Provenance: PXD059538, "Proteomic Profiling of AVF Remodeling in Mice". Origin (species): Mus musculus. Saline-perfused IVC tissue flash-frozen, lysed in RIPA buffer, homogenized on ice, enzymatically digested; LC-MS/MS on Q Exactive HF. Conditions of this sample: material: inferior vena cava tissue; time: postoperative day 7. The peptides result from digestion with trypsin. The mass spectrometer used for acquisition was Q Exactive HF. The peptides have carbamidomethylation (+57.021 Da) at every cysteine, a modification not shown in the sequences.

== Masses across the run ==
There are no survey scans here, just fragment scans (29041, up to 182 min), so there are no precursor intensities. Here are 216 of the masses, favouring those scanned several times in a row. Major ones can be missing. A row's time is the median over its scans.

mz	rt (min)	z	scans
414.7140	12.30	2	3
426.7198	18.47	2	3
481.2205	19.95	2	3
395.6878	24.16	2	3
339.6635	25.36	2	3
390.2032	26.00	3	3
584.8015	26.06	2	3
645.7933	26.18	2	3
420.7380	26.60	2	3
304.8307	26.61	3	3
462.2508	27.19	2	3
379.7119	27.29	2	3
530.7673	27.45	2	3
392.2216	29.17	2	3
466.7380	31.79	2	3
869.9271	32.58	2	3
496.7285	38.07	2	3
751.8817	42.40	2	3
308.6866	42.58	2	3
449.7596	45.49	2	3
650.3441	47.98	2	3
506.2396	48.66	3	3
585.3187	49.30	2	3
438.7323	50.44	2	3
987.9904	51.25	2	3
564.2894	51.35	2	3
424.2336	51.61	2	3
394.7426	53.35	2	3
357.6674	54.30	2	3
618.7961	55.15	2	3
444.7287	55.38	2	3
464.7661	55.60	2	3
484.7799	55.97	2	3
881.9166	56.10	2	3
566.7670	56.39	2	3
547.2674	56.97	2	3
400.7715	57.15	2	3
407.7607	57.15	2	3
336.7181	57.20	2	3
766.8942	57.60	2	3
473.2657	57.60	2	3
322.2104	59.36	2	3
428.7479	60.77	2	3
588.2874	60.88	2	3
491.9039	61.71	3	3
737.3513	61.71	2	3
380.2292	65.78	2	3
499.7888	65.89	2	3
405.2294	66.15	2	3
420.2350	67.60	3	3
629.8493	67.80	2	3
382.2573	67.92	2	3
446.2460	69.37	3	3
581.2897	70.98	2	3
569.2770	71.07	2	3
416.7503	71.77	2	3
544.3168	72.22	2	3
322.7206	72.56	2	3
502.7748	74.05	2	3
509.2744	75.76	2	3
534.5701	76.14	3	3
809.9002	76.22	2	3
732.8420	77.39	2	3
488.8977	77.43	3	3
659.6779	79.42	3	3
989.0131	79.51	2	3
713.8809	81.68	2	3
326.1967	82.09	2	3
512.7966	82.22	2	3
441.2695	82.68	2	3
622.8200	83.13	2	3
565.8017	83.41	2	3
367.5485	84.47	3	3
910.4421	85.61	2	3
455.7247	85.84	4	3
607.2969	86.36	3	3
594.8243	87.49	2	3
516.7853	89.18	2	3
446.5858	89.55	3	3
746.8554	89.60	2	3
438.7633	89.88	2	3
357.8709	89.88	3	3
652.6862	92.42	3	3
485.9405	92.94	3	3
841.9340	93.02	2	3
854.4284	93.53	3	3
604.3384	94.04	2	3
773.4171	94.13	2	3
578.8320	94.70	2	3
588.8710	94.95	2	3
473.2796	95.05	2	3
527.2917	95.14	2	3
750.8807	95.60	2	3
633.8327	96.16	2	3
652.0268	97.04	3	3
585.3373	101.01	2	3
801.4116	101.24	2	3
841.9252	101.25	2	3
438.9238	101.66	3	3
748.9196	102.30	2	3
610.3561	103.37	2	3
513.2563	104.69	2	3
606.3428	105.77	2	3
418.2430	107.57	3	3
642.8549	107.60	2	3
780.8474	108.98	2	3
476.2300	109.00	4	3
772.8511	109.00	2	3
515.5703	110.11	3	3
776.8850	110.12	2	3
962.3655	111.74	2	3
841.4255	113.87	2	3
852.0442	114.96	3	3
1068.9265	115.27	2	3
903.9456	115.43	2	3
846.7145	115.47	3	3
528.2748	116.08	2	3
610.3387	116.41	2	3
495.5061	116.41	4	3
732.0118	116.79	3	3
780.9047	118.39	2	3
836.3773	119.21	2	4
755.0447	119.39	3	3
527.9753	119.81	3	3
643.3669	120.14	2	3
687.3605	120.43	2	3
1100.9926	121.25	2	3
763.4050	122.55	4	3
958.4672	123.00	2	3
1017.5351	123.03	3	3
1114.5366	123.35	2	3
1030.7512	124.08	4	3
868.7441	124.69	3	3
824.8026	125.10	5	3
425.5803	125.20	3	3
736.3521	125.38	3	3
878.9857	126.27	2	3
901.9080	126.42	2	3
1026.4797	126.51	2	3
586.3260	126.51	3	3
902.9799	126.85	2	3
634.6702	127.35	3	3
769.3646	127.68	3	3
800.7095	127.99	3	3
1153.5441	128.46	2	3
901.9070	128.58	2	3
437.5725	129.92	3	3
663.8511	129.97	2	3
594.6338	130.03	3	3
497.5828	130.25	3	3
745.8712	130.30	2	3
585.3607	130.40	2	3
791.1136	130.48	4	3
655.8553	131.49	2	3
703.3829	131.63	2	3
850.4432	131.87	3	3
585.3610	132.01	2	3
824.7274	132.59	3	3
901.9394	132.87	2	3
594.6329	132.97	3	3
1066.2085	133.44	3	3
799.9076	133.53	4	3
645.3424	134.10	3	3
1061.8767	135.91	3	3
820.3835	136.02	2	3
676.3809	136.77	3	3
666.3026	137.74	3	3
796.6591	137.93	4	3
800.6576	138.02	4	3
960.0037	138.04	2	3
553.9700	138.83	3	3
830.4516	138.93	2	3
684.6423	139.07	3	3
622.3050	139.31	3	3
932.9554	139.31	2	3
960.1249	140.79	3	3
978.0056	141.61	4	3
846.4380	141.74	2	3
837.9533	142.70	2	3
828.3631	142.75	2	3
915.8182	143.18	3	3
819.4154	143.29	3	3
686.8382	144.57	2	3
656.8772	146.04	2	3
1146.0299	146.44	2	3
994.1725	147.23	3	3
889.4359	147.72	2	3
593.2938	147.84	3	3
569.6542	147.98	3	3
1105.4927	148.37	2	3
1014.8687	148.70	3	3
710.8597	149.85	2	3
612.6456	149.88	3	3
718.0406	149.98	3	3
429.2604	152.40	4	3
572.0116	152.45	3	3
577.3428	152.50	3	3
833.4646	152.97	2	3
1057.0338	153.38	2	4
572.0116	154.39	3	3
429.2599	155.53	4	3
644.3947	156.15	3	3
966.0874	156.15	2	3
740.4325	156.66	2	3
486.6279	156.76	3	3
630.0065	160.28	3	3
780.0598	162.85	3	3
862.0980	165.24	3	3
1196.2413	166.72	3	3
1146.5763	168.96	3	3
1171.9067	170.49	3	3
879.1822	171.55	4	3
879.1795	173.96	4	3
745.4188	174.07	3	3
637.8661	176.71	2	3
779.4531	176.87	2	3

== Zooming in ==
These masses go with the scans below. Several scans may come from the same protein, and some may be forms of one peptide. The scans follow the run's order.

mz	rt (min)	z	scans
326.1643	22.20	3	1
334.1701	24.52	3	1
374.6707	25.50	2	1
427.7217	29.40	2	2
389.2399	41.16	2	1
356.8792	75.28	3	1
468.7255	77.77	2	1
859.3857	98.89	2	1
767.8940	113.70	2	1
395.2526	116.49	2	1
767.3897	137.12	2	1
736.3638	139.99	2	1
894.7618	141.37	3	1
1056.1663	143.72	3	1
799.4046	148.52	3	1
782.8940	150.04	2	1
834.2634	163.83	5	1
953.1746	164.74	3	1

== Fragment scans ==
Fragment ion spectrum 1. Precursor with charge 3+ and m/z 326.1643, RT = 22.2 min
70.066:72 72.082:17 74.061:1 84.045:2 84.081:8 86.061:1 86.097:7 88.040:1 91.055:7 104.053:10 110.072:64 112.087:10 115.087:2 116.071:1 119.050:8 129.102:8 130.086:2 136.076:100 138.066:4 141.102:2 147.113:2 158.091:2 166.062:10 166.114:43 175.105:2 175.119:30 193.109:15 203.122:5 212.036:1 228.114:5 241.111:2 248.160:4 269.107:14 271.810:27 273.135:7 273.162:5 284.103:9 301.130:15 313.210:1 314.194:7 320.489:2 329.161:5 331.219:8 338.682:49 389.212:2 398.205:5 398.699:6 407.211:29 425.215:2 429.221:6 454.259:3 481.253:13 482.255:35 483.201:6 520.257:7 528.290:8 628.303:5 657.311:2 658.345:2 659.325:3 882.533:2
Best match: YHMVDRR (confidence 0.99)
Source protein: Transforming growth factor-beta-induced protein ig-h3 (Tgfbi, P82198)
Fragment annotation: {"Imm-Y": 136.076, "Imm-H": 110.072, "y5^2": 338.682, "y2^2": 166.114, "y1": 175.119, "y6^2": 407.211, "y6^3": 271.810, "Imm-V": 72.082, "b2": 301.130, "int. HM": 269.107, "Imm-M": 104.053, "Imm-R-17": 112.087, "y4-17": 528.290, "y2": 331.219, "a2": 273.135, "y2-17": 314.194, "y6-17^2": 398.699, "int. HMVD": 483.201, "y3-17": 429.221, "y6-18^2": 398.205, "y4^2": 273.162, "y5-17": 659.325, "precursor-17^3": 320.489, "y1-17": 158.091, "y5-18": 658.345, "int. HM-28": 241.111, "y2-18": 313.210, "Imm-D": 88.040}

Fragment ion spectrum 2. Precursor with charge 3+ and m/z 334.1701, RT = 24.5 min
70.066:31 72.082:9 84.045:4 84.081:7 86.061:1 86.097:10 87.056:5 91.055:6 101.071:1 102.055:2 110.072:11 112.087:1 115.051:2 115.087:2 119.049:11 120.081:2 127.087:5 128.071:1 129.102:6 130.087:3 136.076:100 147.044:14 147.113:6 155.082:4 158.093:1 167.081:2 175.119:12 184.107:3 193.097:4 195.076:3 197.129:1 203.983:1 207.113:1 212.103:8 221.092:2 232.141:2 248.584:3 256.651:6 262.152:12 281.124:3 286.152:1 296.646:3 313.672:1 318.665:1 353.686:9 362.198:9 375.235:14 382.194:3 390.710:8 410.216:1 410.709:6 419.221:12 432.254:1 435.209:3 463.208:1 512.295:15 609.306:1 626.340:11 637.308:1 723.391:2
Best match: YGGPNHISR (confidence 0.99)
Source protein: Filamin-B (Flnb, Q80X90)
Fragment annotation: {"Imm-Y": 136.076, "Imm-P": 70.066, "y4": 512.295, "y3": 375.235, "y1": 175.119, "y8^2": 419.221, "y2": 262.152, "y5": 626.340, "Imm-H": 110.072, "Imm-L/I": 86.097, "y6-17^2": 353.686, "y6^2": 362.198, "int. PN": 212.103, "y7^2": 390.710, "y4^2": 256.651, "y8-17^2": 410.709, "int. GP-28": 127.087, "Imm-N": 87.056, "int. GP": 155.082, "a2": 193.097, "y7-17^2": 382.194, "int. PN-28": 184.107, "int. GG": 115.051, "b2": 221.092, "y6": 723.391, "Imm-R-17": 112.087, "y5-17": 609.306, "y5^2": 313.672, "y1-17": 158.093, "y8-18^2": 410.216}

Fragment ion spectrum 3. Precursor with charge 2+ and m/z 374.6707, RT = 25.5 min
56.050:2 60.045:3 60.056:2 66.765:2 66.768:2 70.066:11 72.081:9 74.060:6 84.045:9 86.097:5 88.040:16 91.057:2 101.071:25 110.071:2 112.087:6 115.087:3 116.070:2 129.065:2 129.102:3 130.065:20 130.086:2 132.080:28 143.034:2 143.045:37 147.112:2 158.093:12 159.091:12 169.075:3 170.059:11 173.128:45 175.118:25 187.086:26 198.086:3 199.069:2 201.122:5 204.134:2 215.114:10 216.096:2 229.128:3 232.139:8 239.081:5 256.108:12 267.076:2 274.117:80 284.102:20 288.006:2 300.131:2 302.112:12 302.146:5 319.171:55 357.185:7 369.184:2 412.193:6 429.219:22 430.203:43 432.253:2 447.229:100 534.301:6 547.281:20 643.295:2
Best match: none found

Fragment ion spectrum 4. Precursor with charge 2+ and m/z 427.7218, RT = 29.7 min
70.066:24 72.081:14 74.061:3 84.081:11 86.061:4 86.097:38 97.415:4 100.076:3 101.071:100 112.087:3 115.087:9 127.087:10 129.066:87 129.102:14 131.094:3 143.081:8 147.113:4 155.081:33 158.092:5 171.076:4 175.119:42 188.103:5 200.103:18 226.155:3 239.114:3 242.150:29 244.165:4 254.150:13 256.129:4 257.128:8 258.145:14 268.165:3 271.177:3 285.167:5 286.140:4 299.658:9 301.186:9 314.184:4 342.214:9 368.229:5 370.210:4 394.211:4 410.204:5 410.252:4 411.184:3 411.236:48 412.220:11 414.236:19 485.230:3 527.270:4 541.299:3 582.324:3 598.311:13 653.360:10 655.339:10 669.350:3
Best match: QAGLDTHL (confidence 0.25)
Source protein: Transforming growth factor-beta-induced protein ig-h3 (Tgfbi, P82198), if the peptide is right
Fragment annotation: {"a1": 101.071, "Imm-L/I": 86.097, "int. AGL": 242.150, "b2": 200.103, "y5": 598.311, "y6": 655.339, "a4": 342.214, "y5^2": 299.658, "b3": 257.128, "b4": 370.210, "int. GLD": 286.140, "b3-18": 239.114, "b5": 485.230, "Imm-T": 74.061}

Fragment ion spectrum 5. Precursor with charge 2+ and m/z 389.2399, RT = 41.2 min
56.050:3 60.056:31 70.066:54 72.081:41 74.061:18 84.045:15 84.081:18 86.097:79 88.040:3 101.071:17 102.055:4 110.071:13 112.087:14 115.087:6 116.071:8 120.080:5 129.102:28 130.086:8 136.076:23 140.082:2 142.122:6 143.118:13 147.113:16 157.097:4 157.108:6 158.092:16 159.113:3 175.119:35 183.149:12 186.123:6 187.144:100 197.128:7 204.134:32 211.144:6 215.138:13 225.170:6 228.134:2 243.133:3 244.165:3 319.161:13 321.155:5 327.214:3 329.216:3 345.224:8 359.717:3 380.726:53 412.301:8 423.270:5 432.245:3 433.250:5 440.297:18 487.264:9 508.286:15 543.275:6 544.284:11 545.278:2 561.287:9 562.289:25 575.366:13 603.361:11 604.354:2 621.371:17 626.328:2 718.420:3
Best match: unknown

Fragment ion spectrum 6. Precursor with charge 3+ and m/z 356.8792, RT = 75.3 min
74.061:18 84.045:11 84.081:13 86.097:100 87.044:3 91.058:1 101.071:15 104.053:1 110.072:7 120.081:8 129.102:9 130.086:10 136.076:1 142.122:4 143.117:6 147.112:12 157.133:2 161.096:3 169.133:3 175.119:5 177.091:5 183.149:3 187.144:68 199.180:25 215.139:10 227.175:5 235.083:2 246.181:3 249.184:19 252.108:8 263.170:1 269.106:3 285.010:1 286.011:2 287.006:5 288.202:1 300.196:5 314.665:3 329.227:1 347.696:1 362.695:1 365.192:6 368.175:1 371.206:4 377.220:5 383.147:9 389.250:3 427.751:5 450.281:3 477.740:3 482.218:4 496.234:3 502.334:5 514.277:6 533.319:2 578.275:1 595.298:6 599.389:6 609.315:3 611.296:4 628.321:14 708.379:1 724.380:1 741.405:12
Best match: TLLLNHMVK (confidence 0.99)
Source protein: Transforming growth factor-beta-induced protein ig-h3 (Tgfbi, P82198)
Fragment annotation: {"Imm-L/I": 86.097, "a2": 187.144, "int. LL-28": 199.180, "y1^2": 74.061, "y5": 628.321, "Imm-K-17": 84.081, "y1": 147.112, "y6": 741.405, "y1-17": 130.086, "b2": 215.139, "int. NHM": 383.147, "y1-18": 129.102, "int. NH": 252.108, "Imm-H": 110.072, "y4": 514.277, "int. LNH": 365.192, "int. LL": 227.175, "y3": 377.220, "y7^2": 427.751, "int. NHMV": 482.218, "y5-17": 611.296, "y6^2": 371.206, "int. LNHM": 496.234, "y2": 246.181, "int. HM": 269.106, "y5^2": 314.665, "Imm-M": 104.053, "y6-17": 724.380, "int. HMV": 368.175, "y6-17^2": 362.695}

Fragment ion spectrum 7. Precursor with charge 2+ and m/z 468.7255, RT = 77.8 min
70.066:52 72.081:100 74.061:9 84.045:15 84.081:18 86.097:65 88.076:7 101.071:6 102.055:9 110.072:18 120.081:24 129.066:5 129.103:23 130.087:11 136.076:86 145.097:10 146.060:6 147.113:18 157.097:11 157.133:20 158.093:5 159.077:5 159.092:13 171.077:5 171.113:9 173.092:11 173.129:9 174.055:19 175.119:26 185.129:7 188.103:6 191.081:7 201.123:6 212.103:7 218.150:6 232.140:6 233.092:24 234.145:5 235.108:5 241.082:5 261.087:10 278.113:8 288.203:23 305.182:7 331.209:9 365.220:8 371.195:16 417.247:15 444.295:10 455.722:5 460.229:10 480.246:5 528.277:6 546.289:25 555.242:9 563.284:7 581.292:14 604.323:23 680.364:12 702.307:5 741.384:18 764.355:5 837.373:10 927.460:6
Best match: no peptide assigned
Part of the spectrum fits: YNPTWHCIVGR/3 at m/z 468.23, with y1 175.119, y2 232.140, b2 278.113, y3 331.209, y4 444.295, y5 604.323, y6 741.384, y7 927.460

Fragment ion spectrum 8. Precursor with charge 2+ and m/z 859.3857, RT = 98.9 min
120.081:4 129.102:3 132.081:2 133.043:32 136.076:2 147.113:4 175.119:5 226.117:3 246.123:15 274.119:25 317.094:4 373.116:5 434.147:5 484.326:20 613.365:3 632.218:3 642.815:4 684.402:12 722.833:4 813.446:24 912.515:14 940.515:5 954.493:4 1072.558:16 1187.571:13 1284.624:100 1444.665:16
Best match: SWCPDCVEAEPVIR (confidence 0.99)
Source protein: Thioredoxin domain-containing protein 17 (Txndc17, Q9CQM5)
Fragment annotation: {"y11": 1284.624, "Imm-C(cam)": 133.043, "b2": 274.119, "y7": 813.446, "y4": 484.326, "y12": 1444.665, "a2": 246.123, "y8": 912.515, "y10": 1187.571, "y6": 684.402, "y1": 175.119, "b3": 434.147, "int. CPD": 373.116, "y12^2": 722.833, "y11^2": 642.815, "y5": 613.365}

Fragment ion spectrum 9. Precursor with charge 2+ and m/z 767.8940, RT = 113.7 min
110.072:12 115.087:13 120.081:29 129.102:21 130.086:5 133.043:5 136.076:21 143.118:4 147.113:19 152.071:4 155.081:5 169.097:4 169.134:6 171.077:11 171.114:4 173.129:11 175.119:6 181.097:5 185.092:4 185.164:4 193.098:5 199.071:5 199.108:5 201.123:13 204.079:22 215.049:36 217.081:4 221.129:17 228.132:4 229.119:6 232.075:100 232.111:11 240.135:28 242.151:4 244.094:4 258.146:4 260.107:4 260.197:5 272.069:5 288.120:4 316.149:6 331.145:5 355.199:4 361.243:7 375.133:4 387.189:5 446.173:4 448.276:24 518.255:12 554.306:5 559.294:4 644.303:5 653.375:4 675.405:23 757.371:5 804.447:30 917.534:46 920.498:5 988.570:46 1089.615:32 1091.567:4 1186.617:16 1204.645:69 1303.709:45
Best match: ACVDTALENLSTLK (confidence 0.99)
Source protein: Fatty acid synthase (Fasn, P19096)
Fragment annotation: {"b2": 232.075, "y11": 1204.645, "y9": 988.570, "y8": 917.534, "y12": 1303.709, "y10": 1089.615, "y7": 804.447, "y4": 448.276, "y6": 675.405, "a2": 204.079, "y1-18": 129.102, "y1": 147.113, "int. LS": 201.123, "int. LS-28": 173.129, "int. CV-28": 232.111, "y3": 361.243, "int. VDT": 316.149, "y2": 260.197, "Imm-C(cam)": 133.043, "b3": 331.145, "int. VDTA": 387.189, "y1-17": 130.086, "int. DT-18": 199.071, "int. DT": 217.081, "int. CV": 260.107, "int. CVD": 375.133, "int. DTA": 288.120, "b4": 446.173, "int. EN": 244.094}

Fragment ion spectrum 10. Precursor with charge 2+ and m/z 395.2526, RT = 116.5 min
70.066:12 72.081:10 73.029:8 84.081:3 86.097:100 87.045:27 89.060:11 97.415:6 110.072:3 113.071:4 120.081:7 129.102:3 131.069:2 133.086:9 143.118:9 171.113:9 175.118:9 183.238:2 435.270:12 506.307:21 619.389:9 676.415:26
Best match: GILAIFR (confidence 0.55); else LGLAFLR (confidence 0.20)
More than one peptide fits the precursor and some of the fragments.
Source protein: Leiomodin-1 (Lmod1, Q8BVA4), if the peptide is right
Fragment annotation for the first candidate: {"Imm-L/I": 86.097, "y4": 506.307, "y3": 435.270, "y5": 619.389, "a2": 143.118, "y1": 175.118, "b2": 171.113, "Imm-F": 120.081}

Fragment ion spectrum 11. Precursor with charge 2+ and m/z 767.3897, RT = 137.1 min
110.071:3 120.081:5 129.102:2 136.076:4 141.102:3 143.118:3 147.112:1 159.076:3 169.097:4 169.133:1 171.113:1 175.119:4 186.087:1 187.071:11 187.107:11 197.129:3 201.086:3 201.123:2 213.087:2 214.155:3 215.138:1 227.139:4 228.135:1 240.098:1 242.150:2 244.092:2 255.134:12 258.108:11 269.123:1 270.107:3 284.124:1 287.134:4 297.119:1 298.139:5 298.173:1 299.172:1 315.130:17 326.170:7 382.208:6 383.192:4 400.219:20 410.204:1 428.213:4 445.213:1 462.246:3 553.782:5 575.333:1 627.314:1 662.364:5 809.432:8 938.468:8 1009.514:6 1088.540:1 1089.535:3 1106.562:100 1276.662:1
Best match: GEAGIPAEFSIWTR (confidence 0.99)
Source protein: Filamin-B (Flnb, Q80X90)
Fragment annotation: {"y9": 1106.562, "a5": 400.219, "b4": 315.130, "b3": 258.108, "b2": 187.071, "y6": 809.432, "y7": 938.468, "y8": 1009.514, "int. PAE": 298.139, "y9^2": 553.782, "Imm-F": 120.081, "y5": 662.364, "b5": 428.213, "y1": 175.119, "int. PA": 169.097, "a4": 287.134, "int. GI-28": 143.118, "y3": 462.246, "a2": 159.076, "int. PA-28": 141.102, "int. EA": 201.086, "y9-17": 1089.535, "int. SI": 201.123, "int. AGI": 242.150, "y3-17": 445.213, "b3-18": 240.098, "y11": 1276.662, "int. GI": 171.113, "b5-18": 410.204, "y4": 575.333, "y9-18": 1088.540, "b4-18": 297.119}

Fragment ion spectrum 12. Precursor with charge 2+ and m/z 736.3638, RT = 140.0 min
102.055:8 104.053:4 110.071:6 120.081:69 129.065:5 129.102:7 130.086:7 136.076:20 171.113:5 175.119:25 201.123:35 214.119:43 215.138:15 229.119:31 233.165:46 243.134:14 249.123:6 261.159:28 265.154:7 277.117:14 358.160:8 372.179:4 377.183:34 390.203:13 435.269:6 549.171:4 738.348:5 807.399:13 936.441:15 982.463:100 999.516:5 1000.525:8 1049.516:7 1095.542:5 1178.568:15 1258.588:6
Best match: VNYLPFTEAFDR (confidence 0.90)
Source protein: Selenoprotein N (Selenon, D3Z2R5)
Fragment annotation: {"y8": 982.463, "Imm-F": 120.081, "b2": 214.119, "b3": 377.183, "y1": 175.119, "Imm-Y": 136.076, "Imm-E": 102.055, "int. FT": 249.123, "y6": 738.348, "y9": 1095.542}

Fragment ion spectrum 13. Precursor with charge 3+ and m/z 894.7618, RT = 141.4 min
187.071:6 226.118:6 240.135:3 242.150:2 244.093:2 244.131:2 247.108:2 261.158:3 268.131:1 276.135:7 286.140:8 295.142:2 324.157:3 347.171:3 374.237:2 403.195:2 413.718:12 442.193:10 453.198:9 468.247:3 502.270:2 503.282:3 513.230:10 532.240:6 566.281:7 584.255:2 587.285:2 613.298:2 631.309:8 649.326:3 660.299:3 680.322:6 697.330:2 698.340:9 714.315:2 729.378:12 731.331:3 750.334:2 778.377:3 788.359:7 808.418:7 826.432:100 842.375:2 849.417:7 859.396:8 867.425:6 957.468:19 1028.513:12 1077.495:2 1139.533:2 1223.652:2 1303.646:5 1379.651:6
Best match: EGVYTVFAPTNEAFQAMPPEELNK (confidence 0.99)
Source protein: Transforming growth factor-beta-induced protein ig-h3 (Tgfbi, P82198)
Fragment annotation: {"y7": 826.432, "y8": 957.468, "y6": 729.378, "y9": 1028.513, "y7^2": 413.718, "int. PTNEA": 513.230, "int. PTNE": 442.193, "int. PPEE": 453.198, "b6-18": 631.309, "b3": 286.140, "int. PPEEL": 566.281, "int. FQ": 276.135, "b8-18": 849.417, "y7-18": 808.418, "b8": 867.425, "b5-18": 532.240, "int. PPEELN": 680.322, "b13": 1379.651, "b2": 187.071, "y11": 1303.646, "b6": 649.326, "y2": 261.158, "int. PTNEAF": 660.299, "int. AFQ": 347.171, "b7-18": 778.377, "int. PPE": 324.157, "y4": 503.282, "y10-17": 1139.533, "int. NE": 244.093, "y3": 374.237, "y2-17": 244.131, "b3-18": 268.131}

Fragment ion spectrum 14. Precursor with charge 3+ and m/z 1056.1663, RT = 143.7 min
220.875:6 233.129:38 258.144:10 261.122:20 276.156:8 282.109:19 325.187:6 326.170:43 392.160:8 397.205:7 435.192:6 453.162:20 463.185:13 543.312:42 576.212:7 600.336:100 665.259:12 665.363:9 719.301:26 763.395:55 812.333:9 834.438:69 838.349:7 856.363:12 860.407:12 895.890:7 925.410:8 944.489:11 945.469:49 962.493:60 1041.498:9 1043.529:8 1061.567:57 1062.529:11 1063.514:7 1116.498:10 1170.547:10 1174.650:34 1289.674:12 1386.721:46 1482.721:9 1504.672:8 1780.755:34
Best match: DSPYMAFIHPATGDYNPDLVQAYGPGLEK (confidence 0.99)
Source protein: Filamin-B (Flnb, Q80X90)
Fragment annotation: {"y6": 600.336, "y8": 834.438, "y9": 962.493, "y10": 1061.567, "y7": 763.395, "y9-17": 945.469, "y13": 1386.721, "int. PDL": 326.170, "y5": 543.312, "int. PY-28": 233.129, "y11": 1174.650, "b16": 1780.755, "int. PY": 261.122, "b3-18": 282.109, "b4": 463.185, "y12": 1289.674, "b6": 665.259, "y9-18": 944.489, "y2-18": 258.144, "y27^2": 1482.721, "b7": 812.333, "y2": 276.156, "b8": 925.410, "b5-18": 576.212, "int. GPGL": 325.187}

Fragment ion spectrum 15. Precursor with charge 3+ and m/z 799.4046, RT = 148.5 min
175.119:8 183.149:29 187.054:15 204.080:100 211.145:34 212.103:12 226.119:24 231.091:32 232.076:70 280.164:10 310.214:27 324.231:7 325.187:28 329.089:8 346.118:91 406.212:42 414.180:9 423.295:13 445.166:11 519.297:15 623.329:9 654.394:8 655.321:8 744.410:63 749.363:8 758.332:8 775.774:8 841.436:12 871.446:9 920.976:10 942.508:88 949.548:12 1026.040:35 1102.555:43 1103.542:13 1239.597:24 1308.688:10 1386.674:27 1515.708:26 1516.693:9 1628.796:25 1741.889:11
Best match: CANPLVLLEFHCPTPQICVK (confidence 0.99)
Source protein: Choline transporter-like protein 2 (Slc44a2, Q8BY89)
Fragment annotation: {"a2": 204.080, "b3": 346.118, "y8": 942.508, "b2": 232.076, "y6": 744.410, "y3": 406.212, "y17^2": 1026.040, "int. PL": 211.145, "int. PL-28": 183.149, "int. NPL": 325.187, "y11": 1386.674, "int. PLV": 310.214, "y12": 1515.708, "y13": 1628.796, "int. PQ": 226.119, "y10": 1239.597, "y4": 519.297, "int. PLVL": 423.295, "int. NP": 212.103, "y14": 1741.889, "int. FHC": 445.166, "y15^2": 920.976, "int. EFH": 414.180, "y14^2": 871.446, "y12-18^2": 749.363, "b3-17": 329.089, "b6": 655.321}

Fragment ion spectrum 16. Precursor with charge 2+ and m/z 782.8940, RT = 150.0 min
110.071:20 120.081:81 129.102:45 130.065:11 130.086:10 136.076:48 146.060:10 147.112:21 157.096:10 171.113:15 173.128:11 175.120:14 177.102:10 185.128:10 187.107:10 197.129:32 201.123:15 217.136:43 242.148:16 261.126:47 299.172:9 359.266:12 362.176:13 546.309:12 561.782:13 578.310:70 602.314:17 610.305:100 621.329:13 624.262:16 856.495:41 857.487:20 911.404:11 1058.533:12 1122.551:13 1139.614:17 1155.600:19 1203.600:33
Best match: M[Oxidation]LTPPMGTVM[Oxidation]DVLK (confidence 0.75); else MLTPPM[Oxidation]GTVM[Oxidation]DVLK (confidence 0.10)
The peaks do not settle the modification site.
Source protein: Transforming growth factor-beta-induced protein ig-h3 (Tgfbi, P82198)
Fragment annotation for the first candidate: {"b2": 261.126, "y1-18": 129.102, "y11": 1203.600, "b2-64": 197.129, "y1": 147.112, "y11^2": 602.314, "y11-64": 1139.614, "b3": 362.176, "y5": 621.329, "y3": 359.266, "y1-17": 130.086}

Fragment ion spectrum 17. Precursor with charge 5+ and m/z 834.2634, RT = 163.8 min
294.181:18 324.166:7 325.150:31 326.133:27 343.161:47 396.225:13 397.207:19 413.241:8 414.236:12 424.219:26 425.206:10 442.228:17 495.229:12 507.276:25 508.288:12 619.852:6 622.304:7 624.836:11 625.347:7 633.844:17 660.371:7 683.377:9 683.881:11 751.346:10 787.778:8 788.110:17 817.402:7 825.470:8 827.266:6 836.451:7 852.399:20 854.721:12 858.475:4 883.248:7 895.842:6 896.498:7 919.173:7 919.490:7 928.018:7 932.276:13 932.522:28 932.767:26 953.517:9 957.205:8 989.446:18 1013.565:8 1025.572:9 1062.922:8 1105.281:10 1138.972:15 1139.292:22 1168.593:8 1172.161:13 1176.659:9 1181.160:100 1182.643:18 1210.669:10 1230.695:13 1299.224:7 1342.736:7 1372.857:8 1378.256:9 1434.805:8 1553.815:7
Best match: QVDVPTLTGAFGILASHVPTLQVLRPGLVVVHTEDGTTTK (confidence 0.90)
Source protein: ATP synthase F(1) complex subunit delta, mitochondrial (Atp5f1d, Q9D3D9)
Fragment annotation: {"y22^2": 1181.160, "b3": 343.161, "b3-18": 325.150, "b3-17": 326.133, "b4-18": 424.219, "y5": 507.276, "y8": 852.399, "y9": 989.446, "b4": 442.228, "y22^3 iso1": 788.110, "y33^3": 1138.972, "y22-18^2": 1172.161, "y23^2": 1230.695, "y9^2": 495.229, "a4": 414.236, "y32^3": 1105.281, "y7": 751.346, "b4-17": 425.206, "y34^3": 1176.659, "y26^2": 1378.256, "y19^2": 1025.572, "b12-18": 1168.593, "y22^3": 787.778, "int. PTLT": 413.241, "y29^3": 1013.565, "y27^2": 1434.805, "int. SHV": 324.166, "y26^3": 919.173, "y25^2": 1342.736, "y6": 622.304, "b8-18": 836.451, "y24^2": 1299.224, "y15": 1553.815}

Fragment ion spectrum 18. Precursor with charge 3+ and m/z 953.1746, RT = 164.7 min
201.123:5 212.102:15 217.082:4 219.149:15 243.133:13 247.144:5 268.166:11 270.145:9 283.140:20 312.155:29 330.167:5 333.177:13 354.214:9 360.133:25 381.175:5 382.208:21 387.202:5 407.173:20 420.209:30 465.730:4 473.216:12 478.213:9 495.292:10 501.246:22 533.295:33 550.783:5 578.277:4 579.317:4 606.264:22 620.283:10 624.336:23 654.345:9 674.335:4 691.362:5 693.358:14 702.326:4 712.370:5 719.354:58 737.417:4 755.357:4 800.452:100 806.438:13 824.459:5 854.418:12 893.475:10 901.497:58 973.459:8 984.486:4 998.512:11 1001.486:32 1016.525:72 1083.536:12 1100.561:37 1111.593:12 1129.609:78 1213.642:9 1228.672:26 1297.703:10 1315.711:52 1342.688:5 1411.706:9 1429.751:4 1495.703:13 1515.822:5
Best match: FVCAQLPNAVLESISVIDTPGILSGEK (confidence 0.99)
Source protein: EH domain-containing protein 3 (Ehd3, Q9QXY6)
Fragment annotation: {"y8": 800.452, "y11": 1129.609, "y10": 1016.525, "y9": 901.497, "b6": 719.354, "y13": 1315.711, "b10": 1100.561, "y5": 533.295, "b9": 1001.486, "y4": 420.209, "int. LES-18": 312.155, "y12": 1228.672, "int. CAQ": 360.133, "int. PNAVLE": 624.336, "b5": 606.264, "int. PNAV": 382.208, "int. PNA": 283.140, "b3": 407.173, "a2": 219.149, "int. PN": 212.102, "y3": 333.177, "int. LE": 243.133, "y11-18": 1111.593, "b10-17": 1083.536, "int. CAQL": 473.216, "int. PGI": 268.166, "y10-18": 998.512, "y13-18": 1297.703, "int. PNAVL": 495.292, "b4": 478.213, "b11": 1213.642, "b13-18": 1411.706, "b2": 247.144, "int. LES": 330.167, "a6": 691.362, "b12": 1342.688, "int. SI": 201.123, "y15": 1515.822, "b6-17": 702.326, "a5": 578.277, "int. ES": 217.082}

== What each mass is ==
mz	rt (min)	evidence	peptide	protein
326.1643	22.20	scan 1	YHMVDRR	Tgfbi
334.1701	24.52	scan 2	YGGPNHISR	Flnb
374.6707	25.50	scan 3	unassigned	-
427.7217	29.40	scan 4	QAGLDTHL (only a guess)	Tgfbi, if the peptide is right
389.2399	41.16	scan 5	unassigned	-
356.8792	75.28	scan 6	TLLLNHMVK	Tgfbi
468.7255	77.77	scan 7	unassigned	-
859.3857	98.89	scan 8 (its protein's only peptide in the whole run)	SWCPDCVEAEPVIR	Txndc17 (rests on one peptide)
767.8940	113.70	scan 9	ACVDTALENLSTLK	Fasn
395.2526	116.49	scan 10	GILAIFR (uncertain)	Lmod1, if the peptide is right
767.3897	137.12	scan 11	GEAGIPAEFSIWTR	Flnb
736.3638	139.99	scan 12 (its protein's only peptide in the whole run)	VNYLPFTEAFDR	Selenon (rests on one peptide)
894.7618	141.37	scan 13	EGVYTVFAPTNEAFQAMPPEELNK	Tgfbi
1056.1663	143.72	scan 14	DSPYMAFIHPATGDYNPDLVQAYGPGLEK	Flnb
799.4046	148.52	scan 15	CANPLVLLEFHCPTPQICVK	Slc44a2
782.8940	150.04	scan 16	M[Oxidation]LTPPMGTVM[Oxidation]DVLK (site uncertain)	Tgfbi
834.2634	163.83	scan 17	QVDVPTLTGAFGILASHVPTLQVLRPGLVVVHTEDGTTTK	Atp5f1d
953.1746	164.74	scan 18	FVCAQLPNAVLESISVIDTPGILSGEK	Ehd3

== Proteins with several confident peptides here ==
- Scans 1, 6, 13 and 16: 4 peptides of Transforming growth factor-beta-induced protein ig-h3 (Tgfbi, P82198). These scans cover residues 173-179, 433-441, 497-510 and 534-557 of its 683 residues. Scan 4 may belong here too.
- Scans 2, 11 and 14: 3 peptides of Filamin-B (Flnb, Q80X90). These scans cover residues 629-657, 2206-2219 and 2456-2464 of its 2602 residues.